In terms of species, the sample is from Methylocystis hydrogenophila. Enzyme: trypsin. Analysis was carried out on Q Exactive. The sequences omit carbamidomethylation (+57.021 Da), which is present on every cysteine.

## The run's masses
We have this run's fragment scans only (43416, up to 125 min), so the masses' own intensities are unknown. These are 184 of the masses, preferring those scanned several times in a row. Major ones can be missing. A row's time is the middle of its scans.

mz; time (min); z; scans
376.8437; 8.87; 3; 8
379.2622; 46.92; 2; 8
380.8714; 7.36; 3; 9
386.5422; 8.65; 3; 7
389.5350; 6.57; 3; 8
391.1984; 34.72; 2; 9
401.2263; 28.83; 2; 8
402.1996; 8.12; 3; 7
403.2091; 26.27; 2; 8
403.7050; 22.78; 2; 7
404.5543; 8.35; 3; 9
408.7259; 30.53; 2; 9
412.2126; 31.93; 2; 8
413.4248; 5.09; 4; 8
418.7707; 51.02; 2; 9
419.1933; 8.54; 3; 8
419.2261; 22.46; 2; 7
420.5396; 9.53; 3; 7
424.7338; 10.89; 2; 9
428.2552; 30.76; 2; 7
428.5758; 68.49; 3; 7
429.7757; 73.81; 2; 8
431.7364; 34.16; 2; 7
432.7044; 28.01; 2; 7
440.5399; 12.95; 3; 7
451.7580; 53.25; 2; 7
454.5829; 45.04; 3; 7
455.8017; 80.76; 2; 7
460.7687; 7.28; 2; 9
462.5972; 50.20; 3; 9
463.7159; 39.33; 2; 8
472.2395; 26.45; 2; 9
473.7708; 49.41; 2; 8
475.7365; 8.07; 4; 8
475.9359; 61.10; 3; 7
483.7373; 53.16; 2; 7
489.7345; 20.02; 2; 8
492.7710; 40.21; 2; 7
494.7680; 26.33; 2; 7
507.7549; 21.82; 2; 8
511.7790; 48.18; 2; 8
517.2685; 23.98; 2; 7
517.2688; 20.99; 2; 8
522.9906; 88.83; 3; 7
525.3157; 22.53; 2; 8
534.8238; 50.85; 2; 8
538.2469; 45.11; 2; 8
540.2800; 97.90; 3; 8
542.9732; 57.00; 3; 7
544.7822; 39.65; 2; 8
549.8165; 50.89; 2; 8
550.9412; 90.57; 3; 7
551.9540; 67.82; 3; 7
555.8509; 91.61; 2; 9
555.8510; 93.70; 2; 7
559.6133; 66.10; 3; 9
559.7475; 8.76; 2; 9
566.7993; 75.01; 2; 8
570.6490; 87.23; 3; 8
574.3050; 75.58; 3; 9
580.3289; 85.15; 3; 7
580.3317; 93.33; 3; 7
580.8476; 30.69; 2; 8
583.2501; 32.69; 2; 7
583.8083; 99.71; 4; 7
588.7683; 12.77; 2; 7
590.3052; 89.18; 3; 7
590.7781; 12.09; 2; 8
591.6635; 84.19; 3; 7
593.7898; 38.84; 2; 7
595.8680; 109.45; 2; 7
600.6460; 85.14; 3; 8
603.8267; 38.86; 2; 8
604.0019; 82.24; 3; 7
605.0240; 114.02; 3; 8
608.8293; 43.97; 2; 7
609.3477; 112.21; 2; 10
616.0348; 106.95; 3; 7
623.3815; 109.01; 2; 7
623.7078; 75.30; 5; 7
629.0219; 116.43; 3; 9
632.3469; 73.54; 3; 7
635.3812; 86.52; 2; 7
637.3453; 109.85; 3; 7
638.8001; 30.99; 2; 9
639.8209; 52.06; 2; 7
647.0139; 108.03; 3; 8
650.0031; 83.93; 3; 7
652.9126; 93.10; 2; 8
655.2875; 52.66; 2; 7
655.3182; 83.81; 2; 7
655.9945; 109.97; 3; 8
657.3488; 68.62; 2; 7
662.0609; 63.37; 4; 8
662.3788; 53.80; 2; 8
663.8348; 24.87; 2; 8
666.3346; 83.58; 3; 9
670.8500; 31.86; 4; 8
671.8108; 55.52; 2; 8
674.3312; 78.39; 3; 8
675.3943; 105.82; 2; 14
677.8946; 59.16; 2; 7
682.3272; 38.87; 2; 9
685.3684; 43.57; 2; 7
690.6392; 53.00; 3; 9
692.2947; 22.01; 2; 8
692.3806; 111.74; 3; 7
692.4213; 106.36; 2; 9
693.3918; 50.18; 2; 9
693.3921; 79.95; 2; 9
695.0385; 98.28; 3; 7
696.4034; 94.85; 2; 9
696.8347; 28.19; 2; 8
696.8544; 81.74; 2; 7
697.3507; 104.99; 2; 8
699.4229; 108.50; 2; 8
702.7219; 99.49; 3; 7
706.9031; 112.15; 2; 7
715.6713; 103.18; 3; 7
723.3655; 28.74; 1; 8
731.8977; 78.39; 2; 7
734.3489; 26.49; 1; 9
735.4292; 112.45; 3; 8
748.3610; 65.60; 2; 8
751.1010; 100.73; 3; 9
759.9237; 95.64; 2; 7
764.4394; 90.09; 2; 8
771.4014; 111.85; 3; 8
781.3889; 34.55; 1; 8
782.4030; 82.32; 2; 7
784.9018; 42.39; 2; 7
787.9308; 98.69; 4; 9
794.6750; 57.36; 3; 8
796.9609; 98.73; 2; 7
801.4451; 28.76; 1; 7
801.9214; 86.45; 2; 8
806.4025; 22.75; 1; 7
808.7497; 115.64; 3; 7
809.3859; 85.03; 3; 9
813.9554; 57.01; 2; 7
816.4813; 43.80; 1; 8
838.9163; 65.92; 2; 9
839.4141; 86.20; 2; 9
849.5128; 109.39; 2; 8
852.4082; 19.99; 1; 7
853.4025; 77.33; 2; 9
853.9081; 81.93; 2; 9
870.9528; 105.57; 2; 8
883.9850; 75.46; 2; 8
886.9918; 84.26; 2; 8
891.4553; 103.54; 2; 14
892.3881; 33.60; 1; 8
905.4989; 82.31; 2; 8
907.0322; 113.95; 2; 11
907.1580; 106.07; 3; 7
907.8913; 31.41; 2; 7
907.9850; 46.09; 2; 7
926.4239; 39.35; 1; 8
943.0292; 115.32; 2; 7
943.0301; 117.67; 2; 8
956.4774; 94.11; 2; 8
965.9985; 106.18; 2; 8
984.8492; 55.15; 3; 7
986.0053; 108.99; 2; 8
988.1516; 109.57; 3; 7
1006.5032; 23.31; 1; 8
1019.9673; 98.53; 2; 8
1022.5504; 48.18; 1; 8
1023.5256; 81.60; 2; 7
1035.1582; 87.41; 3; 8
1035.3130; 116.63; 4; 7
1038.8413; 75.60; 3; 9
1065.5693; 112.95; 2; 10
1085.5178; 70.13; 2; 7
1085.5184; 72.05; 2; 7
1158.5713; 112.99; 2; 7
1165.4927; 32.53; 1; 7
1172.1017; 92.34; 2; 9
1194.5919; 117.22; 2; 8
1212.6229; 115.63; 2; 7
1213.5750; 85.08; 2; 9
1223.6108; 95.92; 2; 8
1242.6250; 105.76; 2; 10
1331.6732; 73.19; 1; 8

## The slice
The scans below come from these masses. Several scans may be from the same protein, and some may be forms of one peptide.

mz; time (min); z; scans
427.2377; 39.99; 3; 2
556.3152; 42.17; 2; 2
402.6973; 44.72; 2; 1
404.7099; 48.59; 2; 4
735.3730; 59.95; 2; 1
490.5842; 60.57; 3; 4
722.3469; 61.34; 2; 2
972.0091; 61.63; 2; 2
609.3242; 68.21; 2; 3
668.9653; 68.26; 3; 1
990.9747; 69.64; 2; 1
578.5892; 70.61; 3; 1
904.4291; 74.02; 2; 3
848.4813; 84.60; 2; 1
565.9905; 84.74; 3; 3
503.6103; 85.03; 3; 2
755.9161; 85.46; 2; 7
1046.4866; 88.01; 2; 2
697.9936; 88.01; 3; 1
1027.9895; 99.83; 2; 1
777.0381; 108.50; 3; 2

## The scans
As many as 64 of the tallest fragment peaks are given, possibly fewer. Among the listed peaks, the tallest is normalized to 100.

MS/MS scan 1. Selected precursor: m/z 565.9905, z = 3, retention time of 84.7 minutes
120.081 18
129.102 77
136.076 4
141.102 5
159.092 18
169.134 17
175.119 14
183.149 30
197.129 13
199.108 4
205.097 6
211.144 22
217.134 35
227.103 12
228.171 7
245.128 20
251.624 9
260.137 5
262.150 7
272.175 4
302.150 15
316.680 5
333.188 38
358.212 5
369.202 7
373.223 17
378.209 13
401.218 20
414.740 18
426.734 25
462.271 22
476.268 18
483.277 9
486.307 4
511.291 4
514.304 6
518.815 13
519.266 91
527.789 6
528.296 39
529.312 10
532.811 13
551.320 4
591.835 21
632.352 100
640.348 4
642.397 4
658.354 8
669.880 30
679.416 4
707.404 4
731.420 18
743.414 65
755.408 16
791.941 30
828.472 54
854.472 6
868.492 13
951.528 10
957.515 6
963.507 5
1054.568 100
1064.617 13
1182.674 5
Annotated peaks:
120.081 F immonium
159.092 W immonium
169.134 internal-PV-CO
175.119 y1
183.149 a2
197.129 internal-PV
199.108 internal-PE-CO
205.097 internal-FG
211.144 b2
227.103 internal-PE
228.171 internal-VK
245.128 y2-NH3
251.624 y4-NH3^2
260.137 y4^2
262.150 y2
302.150 internal-PFG
316.680 y5^2
333.188 y3
358.212 b3
401.218 internal-PFGV
414.740 y7^2
483.277 b9^2
486.307 a5
514.304 b5
519.266 y4
527.789 y9^2
528.296 y14^3
529.312 internal-PFGVK
532.811 b10^2
591.835 y10^2
632.352 y5
642.397 b6
669.880 y12^2
731.420 y6
743.414 y13^2
791.941 y14^2
828.472 y7
868.492 b8
957.515 y8
1054.568 y9
1064.617 b10
1182.674 y10
What it could be:
#1 LPFGVKPEPVLWASR 99%
Source protein: Glucan biosynthesis protein D (F7D13_02135, A0ABX6EDF8, Methylocystis rosea)

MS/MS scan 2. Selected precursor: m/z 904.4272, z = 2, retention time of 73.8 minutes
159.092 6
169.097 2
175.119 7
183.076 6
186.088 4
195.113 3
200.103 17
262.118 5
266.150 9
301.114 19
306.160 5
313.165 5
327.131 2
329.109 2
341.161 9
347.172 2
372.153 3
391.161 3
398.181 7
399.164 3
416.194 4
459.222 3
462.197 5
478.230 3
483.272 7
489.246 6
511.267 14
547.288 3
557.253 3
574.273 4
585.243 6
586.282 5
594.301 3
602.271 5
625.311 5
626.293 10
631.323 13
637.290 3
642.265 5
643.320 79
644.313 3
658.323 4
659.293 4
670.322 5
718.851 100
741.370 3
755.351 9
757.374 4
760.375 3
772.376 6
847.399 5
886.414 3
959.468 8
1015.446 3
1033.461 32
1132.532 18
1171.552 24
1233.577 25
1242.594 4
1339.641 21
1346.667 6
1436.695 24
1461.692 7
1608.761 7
Annotated peaks:
175.119 y1
183.076 b2-NH3
200.103 b2
306.160 y2
347.172 b3
391.161 internal-QFD
462.197 b4
631.323 y5
658.323 b6-H2O
847.399 y7
1015.446 y9-H2O
1033.461 y9
1132.532 y10
1233.577 y11
1346.667 y12
1461.692 y13
1608.761 y14
What it could be:
#1 AQFDLTVEGSEPVEMR 99%
Source protein: Glucan biosynthesis protein D (F7D13_02135, A0ABX6EDF8, Methylocystis rosea)

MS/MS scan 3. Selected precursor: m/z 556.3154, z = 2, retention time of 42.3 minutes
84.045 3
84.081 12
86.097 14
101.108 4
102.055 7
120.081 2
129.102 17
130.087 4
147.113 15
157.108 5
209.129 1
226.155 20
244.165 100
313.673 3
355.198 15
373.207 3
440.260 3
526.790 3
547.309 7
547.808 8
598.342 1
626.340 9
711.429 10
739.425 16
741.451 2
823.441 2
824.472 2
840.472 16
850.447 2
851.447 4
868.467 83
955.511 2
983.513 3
Annotated peaks:
84.045 E-H2O immonium
84.081 K-NH3 immonium
86.097 L/I immonium
101.108 K immonium
102.055 E immonium
129.102 y1-H2O
130.087 y1-NH3
147.113 y1
226.155 y2-H2O
244.165 y2
313.673 b5^2
355.198 y3-H2O
373.207 y3
440.260 b4
547.309 prec-H2O^2
547.808 prec-NH3^2
598.342 a5
626.340 b5
711.429 a6
739.425 b6
840.472 a7
850.447 b7-H2O
851.447 b7-NH3
868.467 b7
What it could be:
#1 RPSVWIEPK 99%
Source protein: Glucan biosynthesis protein D (F7D13_02135, A0ABX6EDF8, Methylocystis rosea)

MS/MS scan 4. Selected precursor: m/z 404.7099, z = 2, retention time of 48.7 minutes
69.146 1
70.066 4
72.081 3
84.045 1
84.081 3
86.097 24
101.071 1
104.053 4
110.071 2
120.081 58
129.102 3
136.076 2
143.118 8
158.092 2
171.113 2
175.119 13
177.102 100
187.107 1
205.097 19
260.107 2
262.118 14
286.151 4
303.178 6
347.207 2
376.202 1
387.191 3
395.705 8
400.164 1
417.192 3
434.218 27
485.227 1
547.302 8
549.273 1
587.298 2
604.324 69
Annotated peaks:
84.045 Q-NH3 immonium
86.097 L/I immonium
101.071 Q immonium
104.053 M immonium
120.081 F immonium
143.118 internal-GL-CO
158.092 y1-NH3
171.113 internal-GL
175.119 y1
177.102 a2
205.097 b2
260.107 internal-MQ
262.118 b3
286.151 y2-NH3
303.178 y2
376.202 y6^2
395.705 prec-H2O^2
417.192 y3-NH3
434.218 y3
547.302 y4
587.298 y5-NH3
604.324 y5
What it could be:
#1 GFGLMQR 99%
Source protein: Glucan biosynthesis protein D (F7D13_02135, A0ABX6EDF8, Methylocystis rosea)

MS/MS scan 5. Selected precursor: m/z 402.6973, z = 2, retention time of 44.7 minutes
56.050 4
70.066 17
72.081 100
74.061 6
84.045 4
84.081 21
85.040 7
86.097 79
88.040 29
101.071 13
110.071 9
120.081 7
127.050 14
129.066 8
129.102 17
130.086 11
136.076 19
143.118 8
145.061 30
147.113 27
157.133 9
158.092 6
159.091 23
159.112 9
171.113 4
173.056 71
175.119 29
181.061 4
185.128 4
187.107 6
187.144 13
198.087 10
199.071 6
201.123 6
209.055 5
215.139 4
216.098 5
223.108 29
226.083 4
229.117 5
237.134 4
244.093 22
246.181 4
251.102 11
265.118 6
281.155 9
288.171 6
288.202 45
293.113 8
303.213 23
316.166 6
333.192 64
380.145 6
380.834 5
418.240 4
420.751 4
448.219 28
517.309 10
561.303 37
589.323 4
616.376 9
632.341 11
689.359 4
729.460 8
Annotated peaks:
84.081 K-NH3 immonium
86.097 L/I immonium
88.040 a1
101.071 internal-GA-CO
129.066 internal-GA
129.102 y1-H2O
130.086 y1-NH3
145.061 a2
147.113 y1
157.133 internal-AL-CO
159.091 W immonium
173.056 b2
185.128 internal-AL
201.123 internal-LD-CO
216.098 a3
226.083 b3-H2O
229.117 internal-LD
244.093 b3
281.155 y4^2
316.166 y2-NH3
333.192 y2
448.219 y3
561.303 y4
632.341 y5
689.359 y6
What it could be:
#1 DGALDWK 99%
Source protein: Glucan biosynthesis protein D (F7D13_02135, A0ABX6EDF8, Methylocystis rosea)
Probably co-isolated: VSYELVVDKR, charge 3, m/z 403.23; its peaks: y1 175.119, b2 187.107, y2 303.213, y3 418.240, y4 517.309, y5 616.376, y6 729.460

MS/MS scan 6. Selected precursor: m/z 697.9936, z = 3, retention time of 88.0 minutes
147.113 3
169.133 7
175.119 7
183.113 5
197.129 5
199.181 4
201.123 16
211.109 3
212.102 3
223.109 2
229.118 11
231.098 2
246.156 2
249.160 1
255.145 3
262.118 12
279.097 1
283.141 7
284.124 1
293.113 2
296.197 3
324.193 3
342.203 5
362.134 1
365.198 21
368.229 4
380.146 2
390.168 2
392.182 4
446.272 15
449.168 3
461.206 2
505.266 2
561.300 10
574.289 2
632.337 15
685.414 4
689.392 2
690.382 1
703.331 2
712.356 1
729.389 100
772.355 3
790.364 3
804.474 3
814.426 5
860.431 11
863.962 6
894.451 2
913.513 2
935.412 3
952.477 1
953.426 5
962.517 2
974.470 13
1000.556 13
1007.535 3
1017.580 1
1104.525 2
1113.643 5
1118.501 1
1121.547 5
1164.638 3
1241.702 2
Annotated peaks:
175.119 y1
201.123 a2
211.109 b2-H2O
229.118 b2
246.156 y2
262.118 internal-FN
279.097 internal-YD
284.124 internal-PAD
324.193 b3-H2O
342.203 b3
362.134 internal-YDT-H2O
365.198 y7^2
380.146 internal-YDT
392.182 internal-LYD
446.272 y4
505.266 b4
561.300 y5
632.337 y6
703.331 b6-H2O
712.356 y7-NH3
729.389 y7
790.364 b7-H2O
860.431 y8
953.426 b8-H2O
974.470 y9
1104.525 y10-NH3
1118.501 b9
1121.547 y10
What it could be:
#1 EVLYDTSYFNMPADSIAR 99%
Source protein: Glucan biosynthesis protein D (F7D13_02135, A0ABX6EDF8, Methylocystis rosea)

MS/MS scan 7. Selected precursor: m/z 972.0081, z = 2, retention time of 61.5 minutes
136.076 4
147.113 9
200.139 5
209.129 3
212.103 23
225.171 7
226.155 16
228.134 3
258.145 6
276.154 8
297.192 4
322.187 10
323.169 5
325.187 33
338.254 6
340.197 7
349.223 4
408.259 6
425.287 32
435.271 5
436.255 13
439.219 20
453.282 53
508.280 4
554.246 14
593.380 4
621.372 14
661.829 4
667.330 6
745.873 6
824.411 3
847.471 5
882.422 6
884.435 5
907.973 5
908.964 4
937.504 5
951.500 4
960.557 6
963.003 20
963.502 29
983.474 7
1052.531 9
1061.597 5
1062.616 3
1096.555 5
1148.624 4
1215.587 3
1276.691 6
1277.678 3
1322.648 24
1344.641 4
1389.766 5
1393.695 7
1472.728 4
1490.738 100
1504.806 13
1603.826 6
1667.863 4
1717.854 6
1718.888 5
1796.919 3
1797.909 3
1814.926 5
Annotated peaks:
136.076 Y immonium
147.113 y1
200.139 internal-NI-CO
209.129 b2-NH3
212.103 internal-PN
226.155 b2
228.134 internal-NI
258.145 y2-H2O
276.154 y2
322.187 b3-H2O
323.169 b3-NH3
325.187 internal-PNI
340.197 b3
425.287 a4
435.271 b4-H2O
436.255 b4-NH3
439.219 y3
453.282 b4
508.280 internal-PAPEI
554.246 y4
593.380 a6
621.372 b6
661.829 y11^2
667.330 y5
745.873 y13^2
847.471 b8
882.422 y7
907.973 y16^2
960.557 b9
963.003 prec-H2O^2
963.502 prec-NH3^2
983.474 y8
1061.597 b10
1096.555 y9
1148.624 b11
1276.691 b12
1322.648 y11
1389.766 b13
1393.695 y12
1472.728 y13-H2O
1490.738 y13
1504.806 b14
1603.826 y14
1667.863 b15
1717.854 y15
1796.919 b16
1797.909 y16-NH3
1814.926 y16
What it could be:
#1 KPNIPAPEITSQIDYEK 99%
Source protein: Glucan biosynthesis protein D (F7D13_02135, A0ABX6EDF8, Methylocystis rosea)

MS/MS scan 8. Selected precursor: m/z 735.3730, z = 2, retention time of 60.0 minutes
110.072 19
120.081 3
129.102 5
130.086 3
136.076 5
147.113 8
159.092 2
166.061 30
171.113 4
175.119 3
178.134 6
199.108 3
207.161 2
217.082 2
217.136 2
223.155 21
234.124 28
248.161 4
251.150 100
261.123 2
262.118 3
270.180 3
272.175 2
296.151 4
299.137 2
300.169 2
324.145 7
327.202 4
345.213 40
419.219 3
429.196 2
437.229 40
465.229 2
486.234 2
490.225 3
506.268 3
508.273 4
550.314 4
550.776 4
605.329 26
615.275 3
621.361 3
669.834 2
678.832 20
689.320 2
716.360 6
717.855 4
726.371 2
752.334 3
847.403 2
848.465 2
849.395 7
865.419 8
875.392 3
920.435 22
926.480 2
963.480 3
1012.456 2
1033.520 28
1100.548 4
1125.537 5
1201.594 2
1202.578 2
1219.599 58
Annotated peaks:
110.072 H immonium
129.102 y1-H2O
130.086 y1-NH3
136.076 Y immonium
147.113 y1
159.092 W immonium
171.113 internal-PT-CO
199.108 internal-PT
223.155 a2
248.161 y2
251.150 b2
261.123 internal-PY
272.175 internal-WL-CO
296.151 internal-HW-CO
300.169 internal-WL
324.145 internal-HW
327.202 y3-H2O
345.213 y3
419.219 b3-H2O
429.196 internal-LADE
437.229 b3
486.234 internal-WLAD
508.273 y4
550.314 b4
605.329 y5
678.832 y11^2
716.360 y6-H2O
726.371 prec-H2O^2
847.403 b7-H2O
849.395 y7
865.419 b7
920.435 y8
1033.520 y9
1125.537 b9
1201.594 y10-H2O
1202.578 y10-NH3
1219.599 y10
What it could be:
#1 LHWLADEPYPTK 99%
Source protein: Glucan biosynthesis protein D (F7D13_02135, A0ABX6EDF8, Methylocystis rosea)

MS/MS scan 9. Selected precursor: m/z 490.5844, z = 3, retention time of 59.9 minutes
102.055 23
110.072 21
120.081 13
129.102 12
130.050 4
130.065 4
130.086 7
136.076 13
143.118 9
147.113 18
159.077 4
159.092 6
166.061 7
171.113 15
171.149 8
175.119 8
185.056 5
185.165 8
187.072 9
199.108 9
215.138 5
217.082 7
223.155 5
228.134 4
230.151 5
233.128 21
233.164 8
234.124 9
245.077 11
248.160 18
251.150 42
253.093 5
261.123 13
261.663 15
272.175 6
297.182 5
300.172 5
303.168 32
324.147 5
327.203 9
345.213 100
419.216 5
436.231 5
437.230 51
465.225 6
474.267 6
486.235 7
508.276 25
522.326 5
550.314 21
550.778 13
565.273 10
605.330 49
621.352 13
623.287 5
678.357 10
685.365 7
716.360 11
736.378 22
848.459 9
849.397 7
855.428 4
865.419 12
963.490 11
Same neutral mass as scan 8, in a different charge state and at about the same time. Recurring here: that scan's b4, b7, y1, y2, y3, y4, y5 and y7.
Annotated peaks:
102.055 E immonium
110.072 H immonium
129.102 y1-H2O
130.086 y1-NH3
136.076 Y immonium
147.113 y1
159.077 internal-AD-CO
159.092 W immonium
171.113 internal-PT-CO
187.072 internal-AD
199.108 internal-PT
217.082 internal-DE-CO
223.155 a2
230.151 y2-H2O
233.128 internal-PY-CO
245.077 internal-DE
248.160 y2
251.150 b2
261.123 internal-PY
272.175 internal-WL-CO
300.172 internal-WL
303.168 y5^2
324.147 internal-HW
327.203 y3-H2O
345.213 y3
419.216 b3-H2O
437.230 b3
486.235 internal-WLAD
508.276 y4
550.314 b4
605.330 y5
621.352 b5
716.360 y6-H2O
736.378 b6
849.397 y7
865.419 b7
What it could be:
#1 LHWLADEPYPTK 99%
Source protein: Glucan biosynthesis protein D (F7D13_02135, A0ABX6EDF8, Methylocystis rosea)

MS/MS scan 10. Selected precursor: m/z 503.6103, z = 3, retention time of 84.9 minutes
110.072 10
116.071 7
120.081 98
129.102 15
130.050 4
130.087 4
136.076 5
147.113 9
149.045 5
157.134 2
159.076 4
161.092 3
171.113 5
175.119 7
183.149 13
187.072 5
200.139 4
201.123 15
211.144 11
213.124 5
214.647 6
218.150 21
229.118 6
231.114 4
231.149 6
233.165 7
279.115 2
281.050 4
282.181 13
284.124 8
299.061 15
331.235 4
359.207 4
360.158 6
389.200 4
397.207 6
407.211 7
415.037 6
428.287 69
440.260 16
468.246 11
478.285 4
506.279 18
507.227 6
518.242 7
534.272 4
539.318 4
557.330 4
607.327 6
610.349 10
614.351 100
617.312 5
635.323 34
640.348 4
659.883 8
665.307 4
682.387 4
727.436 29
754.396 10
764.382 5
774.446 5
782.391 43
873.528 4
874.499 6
Annotated peaks:
120.081 F immonium
129.102 y1-H2O
130.087 y1-NH3
147.113 y1
159.076 internal-GE-CO
171.113 internal-LG
183.149 internal-PL-CO
187.072 internal-GE
200.139 y2-H2O
201.123 y2-NH3
211.144 internal-PL
214.647 y4^2
218.150 y2
229.118 internal-VE
231.114 internal-MV
279.115 internal-FM
282.181 internal-PLA
284.124 internal-GEP
331.235 y3
360.158 internal-MVE
389.200 b3-H2O
397.207 internal-LGEP
407.211 b3
428.287 y4
478.285 a4
506.279 b4
507.227 internal-FMVE
539.318 y5-H2O
557.330 y5
607.327 a5
614.351 y6
617.312 b5-H2O
635.323 b5
727.436 y7
754.396 a6
764.382 b6-H2O
782.391 b6
874.499 y8
What it could be:
#1 KFMVEFLGEPLAK 99%
Source protein: Glucan biosynthesis protein D (F7D13_02135, A0ABX6EDF8, Methylocystis rosea)

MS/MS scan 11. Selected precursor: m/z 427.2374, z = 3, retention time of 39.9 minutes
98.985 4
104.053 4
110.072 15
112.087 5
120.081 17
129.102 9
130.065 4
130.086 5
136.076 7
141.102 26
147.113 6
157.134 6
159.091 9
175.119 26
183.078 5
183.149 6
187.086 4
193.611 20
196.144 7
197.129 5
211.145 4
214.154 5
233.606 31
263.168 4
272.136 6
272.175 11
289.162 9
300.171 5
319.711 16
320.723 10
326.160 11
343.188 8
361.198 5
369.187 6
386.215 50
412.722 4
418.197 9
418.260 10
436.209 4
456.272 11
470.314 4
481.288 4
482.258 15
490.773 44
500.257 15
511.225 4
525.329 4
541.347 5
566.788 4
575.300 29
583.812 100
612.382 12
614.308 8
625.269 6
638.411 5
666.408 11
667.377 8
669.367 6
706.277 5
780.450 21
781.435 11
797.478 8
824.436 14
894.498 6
Annotated peaks:
112.087 R-NH3 immonium
159.091 W immonium
175.119 y1
183.149 internal-PL-CO
193.611 y3^2
211.145 internal-PL
272.136 y2-NH3
272.175 a2
289.162 y2
300.171 b2
343.188 internal-WR
369.187 y3-NH3
386.215 y3
412.722 y7^2
456.272 b3
481.288 internal-RPLN
482.258 y8-NH3^2
490.773 y8^2
500.257 y4
575.300 y9-NH3^2
583.812 y9^2
638.411 a5
666.408 b5
780.450 b6
824.436 y7
894.498 b7
What it could be:
#1 LWRPLNNPNR 99%
Source protein: Glucan biosynthesis protein D (F7D13_02135, A0ABX6EDF8, Methylocystis rosea)

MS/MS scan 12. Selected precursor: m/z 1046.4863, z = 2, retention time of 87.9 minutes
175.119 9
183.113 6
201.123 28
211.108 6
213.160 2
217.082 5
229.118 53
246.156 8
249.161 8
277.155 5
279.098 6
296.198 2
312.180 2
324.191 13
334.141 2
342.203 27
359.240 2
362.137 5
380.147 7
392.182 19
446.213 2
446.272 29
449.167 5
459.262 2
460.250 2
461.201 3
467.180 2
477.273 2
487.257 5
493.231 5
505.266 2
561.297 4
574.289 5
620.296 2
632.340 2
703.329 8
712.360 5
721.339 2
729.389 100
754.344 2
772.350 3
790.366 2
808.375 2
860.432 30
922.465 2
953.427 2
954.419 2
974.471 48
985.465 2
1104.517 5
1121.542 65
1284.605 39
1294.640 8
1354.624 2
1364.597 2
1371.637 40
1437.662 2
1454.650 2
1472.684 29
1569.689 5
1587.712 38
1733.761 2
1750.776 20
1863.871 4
Same neutral mass as scan 6, at another charge and at about the same time. Recurring here: that scan's y2, y4, y5, y6, y7, y8, y9 and y10.
Annotated peaks:
175.119 y1
201.123 a2
211.108 b2-H2O
213.160 internal-VL
217.082 internal-DT
229.118 b2
246.156 y2
249.161 internal-LY-CO
277.155 internal-LY
279.098 internal-YD
324.191 b3-H2O
342.203 b3
359.240 y3
362.137 internal-YDT-H2O
380.147 internal-YDT
392.182 internal-LYD
446.272 y4
467.180 internal-YDTS
477.273 a4
487.257 b4-H2O
493.231 internal-LYDT
505.266 b4
561.297 y5
620.296 b5
632.340 y6
703.329 b6-H2O
712.360 y7-NH3
721.339 b6
729.389 y7
790.366 b7-H2O
808.375 b7
860.432 y8
953.427 b8-H2O
974.471 y9
1104.517 y10-NH3
1121.542 y10
1284.605 y11
1371.637 y12
1472.684 y13
1569.689 y14-H2O
1587.712 y14
1750.776 y15
1863.871 y16
What it could be:
#1 EVLYDTSYFNMPADSIAR 99%
Source protein: Glucan biosynthesis protein D (F7D13_02135, A0ABX6EDF8, Methylocystis rosea)

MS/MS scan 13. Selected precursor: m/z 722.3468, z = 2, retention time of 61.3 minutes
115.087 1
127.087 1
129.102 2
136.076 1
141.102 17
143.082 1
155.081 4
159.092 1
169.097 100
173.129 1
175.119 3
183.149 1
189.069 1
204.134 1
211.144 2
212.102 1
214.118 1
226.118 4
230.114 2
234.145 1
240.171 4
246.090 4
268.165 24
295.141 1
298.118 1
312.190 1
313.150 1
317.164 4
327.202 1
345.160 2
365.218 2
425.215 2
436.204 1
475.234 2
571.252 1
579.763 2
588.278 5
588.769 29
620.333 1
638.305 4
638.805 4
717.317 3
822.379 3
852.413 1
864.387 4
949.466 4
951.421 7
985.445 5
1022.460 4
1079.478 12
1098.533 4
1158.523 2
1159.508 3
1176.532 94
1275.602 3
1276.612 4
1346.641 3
Annotated peaks:
127.087 internal-PG-CO
136.076 Y immonium
141.102 a2
155.081 internal-PG
169.097 b2
175.119 y1
226.118 internal-PGA
240.171 a3
268.165 b3
313.150 internal-PGAS
365.218 b4
425.215 y3
571.252 y4-NH3
579.763 y10-H2O^2
588.278 y4
588.769 y10^2
638.305 y11^2
638.805 y11^2 M+1
717.317 y5
864.387 y6
951.421 y7
1022.460 y8
1079.478 y9
1158.523 y10-H2O
1159.508 y10-NH3
1176.532 y10
1275.602 y11
1276.612 y11 M+1
1346.641 y12
What it could be:
#1 PAVPGASFEYSYR 99%
Source protein: Glucan biosynthesis protein D (F7D13_02135, A0ABX6EDF8, Methylocystis rosea)

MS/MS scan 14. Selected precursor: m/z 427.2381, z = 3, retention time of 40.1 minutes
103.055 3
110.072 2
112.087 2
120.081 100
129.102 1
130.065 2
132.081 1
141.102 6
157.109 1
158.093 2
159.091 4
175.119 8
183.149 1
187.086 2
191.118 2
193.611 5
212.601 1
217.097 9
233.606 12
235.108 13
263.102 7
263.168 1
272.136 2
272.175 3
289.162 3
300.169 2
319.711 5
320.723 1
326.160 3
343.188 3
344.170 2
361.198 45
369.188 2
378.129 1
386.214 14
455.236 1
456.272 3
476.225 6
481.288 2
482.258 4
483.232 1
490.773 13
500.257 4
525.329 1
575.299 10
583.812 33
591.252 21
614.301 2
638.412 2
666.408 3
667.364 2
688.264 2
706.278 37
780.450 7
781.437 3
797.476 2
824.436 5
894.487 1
Same precursor as scan 11 and at about the same time. Recurring here: scan 11's y1, y2, y3, y3^2, y4, y7, y8^2 and y9^2.
Annotated peaks:
112.087 R-NH3 immonium
157.109 y1-H2O
158.093 y1-NH3
159.091 W immonium
175.119 y1
193.611 y3^2
272.136 y2-NH3
272.175 a2
289.162 y2
300.169 b2
369.188 y3-NH3
386.214 y3
456.272 b3
481.288 internal-RPLN
482.258 y8-NH3^2
483.232 y4-NH3
490.773 y8^2
500.257 y4
575.299 y9-NH3^2
583.812 y9^2
614.301 y5
638.412 a5
666.408 b5
780.450 b6
824.436 y7
894.487 b7
What it could be:
#1 LWRPLNNPNR 99%
Source protein: Glucan biosynthesis protein D (F7D13_02135, A0ABX6EDF8, Methylocystis rosea)

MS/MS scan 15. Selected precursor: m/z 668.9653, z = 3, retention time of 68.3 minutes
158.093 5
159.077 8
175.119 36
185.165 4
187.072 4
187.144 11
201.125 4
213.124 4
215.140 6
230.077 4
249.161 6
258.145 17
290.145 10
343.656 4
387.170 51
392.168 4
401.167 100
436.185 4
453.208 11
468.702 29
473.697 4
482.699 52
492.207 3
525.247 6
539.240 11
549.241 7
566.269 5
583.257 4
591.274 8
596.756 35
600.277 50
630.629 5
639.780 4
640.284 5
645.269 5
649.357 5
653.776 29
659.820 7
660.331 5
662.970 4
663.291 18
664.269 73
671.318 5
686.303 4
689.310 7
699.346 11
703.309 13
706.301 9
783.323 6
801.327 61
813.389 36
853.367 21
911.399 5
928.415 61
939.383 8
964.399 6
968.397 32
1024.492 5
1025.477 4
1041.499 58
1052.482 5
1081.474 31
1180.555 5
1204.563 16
Annotated peaks:
158.093 y1-NH3
175.119 y1
230.077 internal-DN
290.145 y2
401.167 b6^2
436.185 y3-NH3
453.208 y3
473.697 b7-H2O^2
482.699 b7^2
539.240 b8^2
549.241 b4
596.756 b9^2
600.277 y4
653.776 b10^2
663.291 prec-NH3^3
664.269 b5
671.318 y10^2
699.346 y5
703.309 b11^2
783.323 b6-H2O
801.327 b6
813.389 y6
928.415 y7
964.399 b7
1041.499 y8
1204.563 y9
What it could be:
#1 DRNYDHYLDNVFYDR 99%
Source protein: Glucan biosynthesis protein D (F7D13_02135, A0ABX6EDF8, Methylocystis rosea)

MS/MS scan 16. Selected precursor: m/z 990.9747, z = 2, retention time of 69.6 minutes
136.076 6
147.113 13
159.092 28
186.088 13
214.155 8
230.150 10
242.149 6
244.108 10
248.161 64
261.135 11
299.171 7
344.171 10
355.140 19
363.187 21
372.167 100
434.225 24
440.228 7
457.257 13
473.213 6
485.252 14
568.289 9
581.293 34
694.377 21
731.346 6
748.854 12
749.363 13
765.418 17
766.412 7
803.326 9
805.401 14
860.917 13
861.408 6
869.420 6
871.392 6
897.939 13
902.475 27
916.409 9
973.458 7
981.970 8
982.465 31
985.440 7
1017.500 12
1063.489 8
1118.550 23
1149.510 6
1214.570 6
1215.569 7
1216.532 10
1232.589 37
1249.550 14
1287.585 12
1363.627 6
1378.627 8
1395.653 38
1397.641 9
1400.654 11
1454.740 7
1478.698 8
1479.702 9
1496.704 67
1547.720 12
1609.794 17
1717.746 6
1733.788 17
Annotated peaks:
136.076 Y immonium
147.113 y1
159.092 W immonium
186.088 internal-GQ
214.155 internal-QI-CO
230.150 y2-H2O
242.149 internal-QI
244.108 b2
248.161 y2
299.171 internal-GQI
344.171 a3
355.140 b3-NH3
363.187 y3
372.167 b3
434.225 y4
457.257 a4
485.252 b4
568.289 b5-H2O
581.293 y5
694.377 y6
731.346 b6-H2O
748.854 y13^2
749.363 b6
765.418 y7
805.401 y14^2
860.917 y15-NH3^2
869.420 y15^2
897.939 y16^2
902.475 y8
981.970 prec-H2O^2
982.465 prec-NH3^2
1017.500 y9
1118.550 y10
1214.570 y11-H2O
1215.569 y11-NH3
1216.532 b10
1232.589 y11
1287.585 b11
1378.627 y12-NH3
1395.653 y12
1400.654 b12
1478.698 y13-H2O
1479.702 y13-H2O M+1
1496.704 y13
1547.720 b13
1609.794 y14
1733.788 b15
What it could be:
#1 WGQITYNTDHALFADTK 99%
Source protein: Glucan biosynthesis protein D (F7D13_02135, A0ABX6EDF8, Methylocystis rosea)

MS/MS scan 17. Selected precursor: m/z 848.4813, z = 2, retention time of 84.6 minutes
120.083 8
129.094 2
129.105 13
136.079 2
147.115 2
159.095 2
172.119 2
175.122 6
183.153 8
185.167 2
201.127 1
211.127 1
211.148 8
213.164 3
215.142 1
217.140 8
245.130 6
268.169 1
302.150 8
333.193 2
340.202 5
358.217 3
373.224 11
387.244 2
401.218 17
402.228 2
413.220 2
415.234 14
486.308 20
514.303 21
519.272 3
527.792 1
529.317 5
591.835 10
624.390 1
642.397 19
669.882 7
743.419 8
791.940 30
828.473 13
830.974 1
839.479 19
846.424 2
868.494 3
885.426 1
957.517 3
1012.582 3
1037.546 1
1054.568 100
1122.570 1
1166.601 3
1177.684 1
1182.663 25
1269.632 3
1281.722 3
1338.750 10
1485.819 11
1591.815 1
Same neutral mass as scan 1, at another charge and at about the same time. Recurring here: that scan's y8, y9, y9^2, y10, y10^2, y12^2, y13^2 and y14^2.
Annotated peaks:
120.083 F immonium
175.122 y1
183.153 a2
211.148 b2
245.130 internal-PF
302.150 internal-PFG
333.193 y3
340.202 b3-H2O
358.217 b3
401.218 internal-PFGV
415.234 b4
486.308 a5
514.303 b5
519.272 y4
527.792 y9^2
529.317 internal-PFGVK
591.835 y10^2
624.390 b6-H2O
642.397 b6
669.882 y12^2
743.419 y13^2
791.940 y14^2
828.473 y7
839.479 prec-H2O^2
868.494 b8
957.517 y8
1037.546 y9-NH3
1054.568 y9
1177.684 b11
1182.663 y10
1281.722 y11
1338.750 y12
1485.819 y13
What it could be:
#1 LPFGVKPEPVLWASR 99%
Source protein: Glucan biosynthesis protein D (F7D13_02135, A0ABX6EDF8, Methylocystis rosea)

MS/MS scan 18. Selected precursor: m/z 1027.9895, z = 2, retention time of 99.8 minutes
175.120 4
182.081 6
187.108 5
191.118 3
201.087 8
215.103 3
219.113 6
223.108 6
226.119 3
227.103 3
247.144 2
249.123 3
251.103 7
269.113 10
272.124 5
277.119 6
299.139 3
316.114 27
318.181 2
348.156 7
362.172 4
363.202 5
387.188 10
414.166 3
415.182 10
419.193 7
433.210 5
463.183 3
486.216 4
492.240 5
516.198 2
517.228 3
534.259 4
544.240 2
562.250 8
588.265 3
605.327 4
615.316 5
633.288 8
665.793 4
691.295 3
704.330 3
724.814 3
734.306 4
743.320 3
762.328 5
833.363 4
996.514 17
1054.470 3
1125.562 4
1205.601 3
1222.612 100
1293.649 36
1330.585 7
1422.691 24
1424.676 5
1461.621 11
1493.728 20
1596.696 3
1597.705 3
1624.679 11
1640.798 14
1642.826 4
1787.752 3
Annotated peaks:
175.120 y1
187.108 internal-DV-CO
191.118 internal-FA-CO
201.087 b2
215.103 internal-DV
219.113 internal-FA
227.103 internal-PE
247.144 internal-VF
272.124 internal-AEA
316.114 b3
318.181 internal-VFA
348.156 internal-FAE
362.172 internal-DVF
363.202 y3
387.188 a4
415.182 b4
419.193 internal-FAEA
433.210 internal-DVFA
492.240 y4
534.259 a5
544.240 b5-H2O
562.250 b5
605.327 y5
633.288 b6
762.328 b7
833.363 b8
996.514 y8
1125.562 y9
1222.612 y10
1293.649 y11
1422.691 y12
1493.728 y13
1640.798 y14
What it could be:
#1 AEDVFAEAPEPFFIESTR 99%
Source protein: Thiol:disulfide interchange protein DsbD N-terminal domain-containing protein (F7D13_14165, A0ABX6EJX7, Methylocystis rosea)
Probably co-isolated: FEMTPHPVEFDMYYSY, charge 2, m/z 1028.43; its peaks: y1 182.081, y2 269.113, b2 277.119, b6 743.320, b11 1330.585, b12 1461.621, b13 1624.679, b14 1787.752

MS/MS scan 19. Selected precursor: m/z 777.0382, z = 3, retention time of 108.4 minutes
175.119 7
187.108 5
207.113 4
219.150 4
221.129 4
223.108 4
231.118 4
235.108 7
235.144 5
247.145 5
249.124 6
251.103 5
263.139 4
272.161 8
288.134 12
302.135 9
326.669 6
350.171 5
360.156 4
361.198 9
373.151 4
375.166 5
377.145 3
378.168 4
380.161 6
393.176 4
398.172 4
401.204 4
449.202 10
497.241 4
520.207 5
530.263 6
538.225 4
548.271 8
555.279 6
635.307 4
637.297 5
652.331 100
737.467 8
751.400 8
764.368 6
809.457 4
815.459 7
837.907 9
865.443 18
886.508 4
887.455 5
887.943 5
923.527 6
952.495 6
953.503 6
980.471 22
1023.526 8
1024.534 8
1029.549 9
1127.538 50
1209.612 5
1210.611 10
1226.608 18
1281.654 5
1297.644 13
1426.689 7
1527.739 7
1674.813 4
Annotated peaks:
175.119 y1
207.113 internal-FS-CO
219.150 internal-VF-CO
221.129 internal-TF-CO
223.108 internal-SY-CO
235.108 internal-FS
235.144 internal-YV-CO
247.145 internal-VF
249.124 internal-TF
251.103 internal-SY
263.139 internal-YV
288.134 b3-H2O
302.135 internal-TEA
326.669 y5^2
350.171 internal-SYV
360.156 internal-FTE-H2O
361.198 y2
375.166 b4-H2O
377.145 internal-FDN
378.168 internal-FTE
380.161 internal-FSY-H2O
393.176 b4
398.172 internal-FSY
401.204 internal-TEAV
449.202 internal-FTEA
497.241 internal-FSYV
538.225 b5-H2O
555.279 y4
635.307 y5-NH3
637.297 b6-H2O
652.331 y5
751.400 y6
764.368 y13^2
837.907 y14^2
865.443 y7
980.471 y8
1127.538 y9
1226.608 y10
1297.644 y11
1426.689 y12
1527.739 y13
1674.813 y14
What it could be:
#1 GTFSYVFTEAVFDNVPGHWR 99%
Source protein: Glucan biosynthesis protein D (F7D13_02135, A0ABX6EDF8, Methylocystis rosea)

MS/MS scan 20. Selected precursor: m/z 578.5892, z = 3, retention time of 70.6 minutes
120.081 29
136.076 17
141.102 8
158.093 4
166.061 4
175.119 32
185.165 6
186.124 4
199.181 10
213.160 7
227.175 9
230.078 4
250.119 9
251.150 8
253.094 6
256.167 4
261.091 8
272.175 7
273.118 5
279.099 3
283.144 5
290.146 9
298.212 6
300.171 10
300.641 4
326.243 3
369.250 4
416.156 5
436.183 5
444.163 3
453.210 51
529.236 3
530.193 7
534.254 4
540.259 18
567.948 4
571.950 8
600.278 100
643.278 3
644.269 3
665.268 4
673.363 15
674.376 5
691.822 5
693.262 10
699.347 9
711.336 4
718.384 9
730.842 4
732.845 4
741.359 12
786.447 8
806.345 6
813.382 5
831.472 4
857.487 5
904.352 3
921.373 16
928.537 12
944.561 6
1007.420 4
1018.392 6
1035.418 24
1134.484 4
Relative to scan 15, the neutral mass is about 271.13 Da lighter. Shared peaks include scan 15's y1, y2, y3, y4, y5 and y6. Moved by the same mass: scan 15's b7 to 693.262 (b5 here).
Annotated peaks:
120.081 F immonium
136.076 Y immonium
158.093 y1-NH3
175.119 y1
230.078 internal-DN
250.119 a2
253.094 internal-DH
261.091 b2-NH3
273.118 y2-NH3
279.099 internal-YD
290.146 y2
300.641 y4^2
416.156 internal-YDH
436.183 y3-NH3
453.210 y3
529.236 internal-DHYL
600.278 y4
665.268 a5
693.262 b5
699.347 y5
806.345 b6
813.382 y6
904.352 b7-NH3
921.373 b7
1007.420 a8
1018.392 b8-NH3
1035.418 b8
1134.484 b9
What it could be:
#1 NYDHYLDNVFYDR 99%
Source protein: Glucan biosynthesis protein D (F7D13_02135, A0ABX6EDF8, Methylocystis rosea)

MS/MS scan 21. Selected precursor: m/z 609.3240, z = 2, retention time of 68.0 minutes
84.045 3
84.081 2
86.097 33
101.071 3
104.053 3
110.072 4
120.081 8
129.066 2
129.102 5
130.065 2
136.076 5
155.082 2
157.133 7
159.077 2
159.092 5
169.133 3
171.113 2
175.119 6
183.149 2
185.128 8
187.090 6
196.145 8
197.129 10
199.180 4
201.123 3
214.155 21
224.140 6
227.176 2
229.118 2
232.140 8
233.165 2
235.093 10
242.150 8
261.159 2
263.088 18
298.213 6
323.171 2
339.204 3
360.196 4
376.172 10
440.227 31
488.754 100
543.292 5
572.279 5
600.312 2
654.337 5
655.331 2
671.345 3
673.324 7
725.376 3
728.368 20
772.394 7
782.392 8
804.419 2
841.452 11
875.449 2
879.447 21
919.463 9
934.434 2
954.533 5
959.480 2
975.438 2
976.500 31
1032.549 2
Annotated peaks:
84.045 Q-NH3 immonium
86.097 L/I immonium
101.071 a1
120.081 F immonium
129.066 internal-GA
155.082 internal-PG
175.119 y1
214.155 a2
224.140 b2-H2O
242.150 b2
323.171 internal-PPGA
339.204 b3
440.227 y9^2
488.754 y10^2
654.337 y6
725.376 y7
782.392 y8
879.447 y9
959.480 y10-NH3
976.500 y10
What it could be:
#1 QLPPGAGFAGFR 99%
Source protein: Glucan biosynthesis protein D (F7D13_02135, A0ABX6EDF8, Methylocystis rosea)

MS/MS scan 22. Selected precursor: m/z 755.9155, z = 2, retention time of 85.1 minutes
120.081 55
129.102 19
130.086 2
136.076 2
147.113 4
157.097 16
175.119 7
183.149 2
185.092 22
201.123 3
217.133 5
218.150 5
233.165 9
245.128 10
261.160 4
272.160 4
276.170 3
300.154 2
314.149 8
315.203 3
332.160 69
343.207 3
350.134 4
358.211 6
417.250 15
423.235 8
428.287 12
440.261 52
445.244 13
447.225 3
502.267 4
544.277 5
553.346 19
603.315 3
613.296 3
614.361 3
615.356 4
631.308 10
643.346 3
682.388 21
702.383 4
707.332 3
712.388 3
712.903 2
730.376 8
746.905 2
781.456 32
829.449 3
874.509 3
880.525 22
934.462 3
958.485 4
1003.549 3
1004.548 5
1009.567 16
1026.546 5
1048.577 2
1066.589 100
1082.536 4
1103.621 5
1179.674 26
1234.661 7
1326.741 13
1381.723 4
Annotated peaks:
120.081 F immonium
129.102 y1-H2O
130.086 y1-NH3
147.113 y1
201.123 y2-NH3
218.150 y2
276.170 b2
428.287 y4
614.361 y6
874.509 y8
1003.549 y9
1004.548 y9 M+1
What it could be:
#1 KFMVEFLGEPLAK selected as M+2 80%
#2 none of these 20%
Source protein: Glucan biosynthesis protein D (F7D13_02135, A0ABX6EDF8, Methylocystis rosea), if the peptide is right

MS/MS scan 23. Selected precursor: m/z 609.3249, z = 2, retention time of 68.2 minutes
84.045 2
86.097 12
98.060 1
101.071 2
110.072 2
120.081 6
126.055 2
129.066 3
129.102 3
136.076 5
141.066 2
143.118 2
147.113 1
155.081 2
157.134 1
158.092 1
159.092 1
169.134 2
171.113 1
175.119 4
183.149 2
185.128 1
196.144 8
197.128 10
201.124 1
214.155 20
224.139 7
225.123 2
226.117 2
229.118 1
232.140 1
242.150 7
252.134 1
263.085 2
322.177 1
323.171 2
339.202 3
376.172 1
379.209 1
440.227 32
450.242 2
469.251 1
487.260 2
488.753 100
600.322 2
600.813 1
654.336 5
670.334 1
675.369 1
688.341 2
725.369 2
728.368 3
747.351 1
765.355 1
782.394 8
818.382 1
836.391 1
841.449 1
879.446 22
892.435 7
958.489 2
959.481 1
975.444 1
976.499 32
Same precursor as scan 21 and at about the same time. The peaks in common include that scan's y1, y6, y7, y8, y9, y9^2, y10 and y10^2.
Annotated peaks:
84.045 Q-NH3 immonium
86.097 L/I immonium
101.071 a1
120.081 F immonium
129.066 internal-GA
155.081 internal-PG
158.092 y1-NH3
175.119 y1
214.155 a2
224.139 b2-H2O
225.123 b2-NH3
226.117 internal-PGA
242.150 b2
252.134 internal-PPG
322.177 b3-NH3
323.171 internal-PPGA
339.202 b3
379.209 y3
440.227 y9^2
450.242 y4
488.753 y10^2
600.322 prec-H2O^2
600.813 prec-NH3^2
654.336 y6
725.369 y7
782.394 y8
879.446 y9
959.481 y10-NH3
976.499 y10
What it could be:
#1 QLPPGAGFAGFR 99%
Source protein: Glucan biosynthesis protein D (F7D13_02135, A0ABX6EDF8, Methylocystis rosea)

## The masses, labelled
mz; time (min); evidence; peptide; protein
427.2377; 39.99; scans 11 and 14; LWRPLNNPNR; Glucan biosynthesis protein D (A0ABX6EDF8)
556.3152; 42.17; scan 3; RPSVWIEPK; Glucan biosynthesis protein D (A0ABX6EDF8)
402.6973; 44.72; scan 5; DGALDWK; Glucan biosynthesis protein D (A0ABX6EDF8)
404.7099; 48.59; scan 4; GFGLMQR; Glucan biosynthesis protein D (A0ABX6EDF8)
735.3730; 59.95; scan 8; LHWLADEPYPTK; Glucan biosynthesis protein D (A0ABX6EDF8)
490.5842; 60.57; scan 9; LHWLADEPYPTK; Glucan biosynthesis protein D (A0ABX6EDF8)
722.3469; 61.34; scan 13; PAVPGASFEYSYR; Glucan biosynthesis protein D (A0ABX6EDF8)
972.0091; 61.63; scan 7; KPNIPAPEITSQIDYEK; Glucan biosynthesis protein D (A0ABX6EDF8)
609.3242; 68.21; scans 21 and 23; QLPPGAGFAGFR; Glucan biosynthesis protein D (A0ABX6EDF8)
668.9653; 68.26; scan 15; DRNYDHYLDNVFYDR; Glucan biosynthesis protein D (A0ABX6EDF8)
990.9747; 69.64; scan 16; WGQITYNTDHALFADTK; Glucan biosynthesis protein D (A0ABX6EDF8)
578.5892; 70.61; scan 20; NYDHYLDNVFYDR; Glucan biosynthesis protein D (A0ABX6EDF8)
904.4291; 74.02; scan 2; AQFDLTVEGSEPVEMR; Glucan biosynthesis protein D (A0ABX6EDF8)
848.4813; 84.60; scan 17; LPFGVKPEPVLWASR; Glucan biosynthesis protein D (A0ABX6EDF8)
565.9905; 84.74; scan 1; LPFGVKPEPVLWASR; Glucan biosynthesis protein D (A0ABX6EDF8)
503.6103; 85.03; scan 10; KFMVEFLGEPLAK; Glucan biosynthesis protein D (A0ABX6EDF8)
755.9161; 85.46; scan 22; KFMVEFLGEPLAK selected as M+2 (uncertain); Glucan biosynthesis protein D (A0ABX6EDF8), if the peptide is right
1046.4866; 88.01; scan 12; EVLYDTSYFNMPADSIAR; Glucan biosynthesis protein D (A0ABX6EDF8)
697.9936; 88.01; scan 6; EVLYDTSYFNMPADSIAR; Glucan biosynthesis protein D (A0ABX6EDF8)
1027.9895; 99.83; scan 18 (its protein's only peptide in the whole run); AEDVFAEAPEPFFIESTR; Thiol:disulfide interchange protein DsbD N-terminal domain-containing protein (A0ABX6EJX7) (rests on one peptide)
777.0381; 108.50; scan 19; GTFSYVFTEAVFDNVPGHWR; Glucan biosynthesis protein D (A0ABX6EDF8)

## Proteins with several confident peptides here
- Scans 1, 2, 3, 4, 5, 6, 7, 8, 9, 10, 11, 12, 13, 14, 15, 16, 17, 19, 20, 21 and 23: 16 peptides of Glucan biosynthesis protein D (F7D13_02135, A0ABX6EDF8, Methylocystis rosea). These scans cover residues 64-97, 127-156, 162-168, 310-319, 332-362, 394-418 and 443-506 of its 527 residues. Scan 22 may belong here too.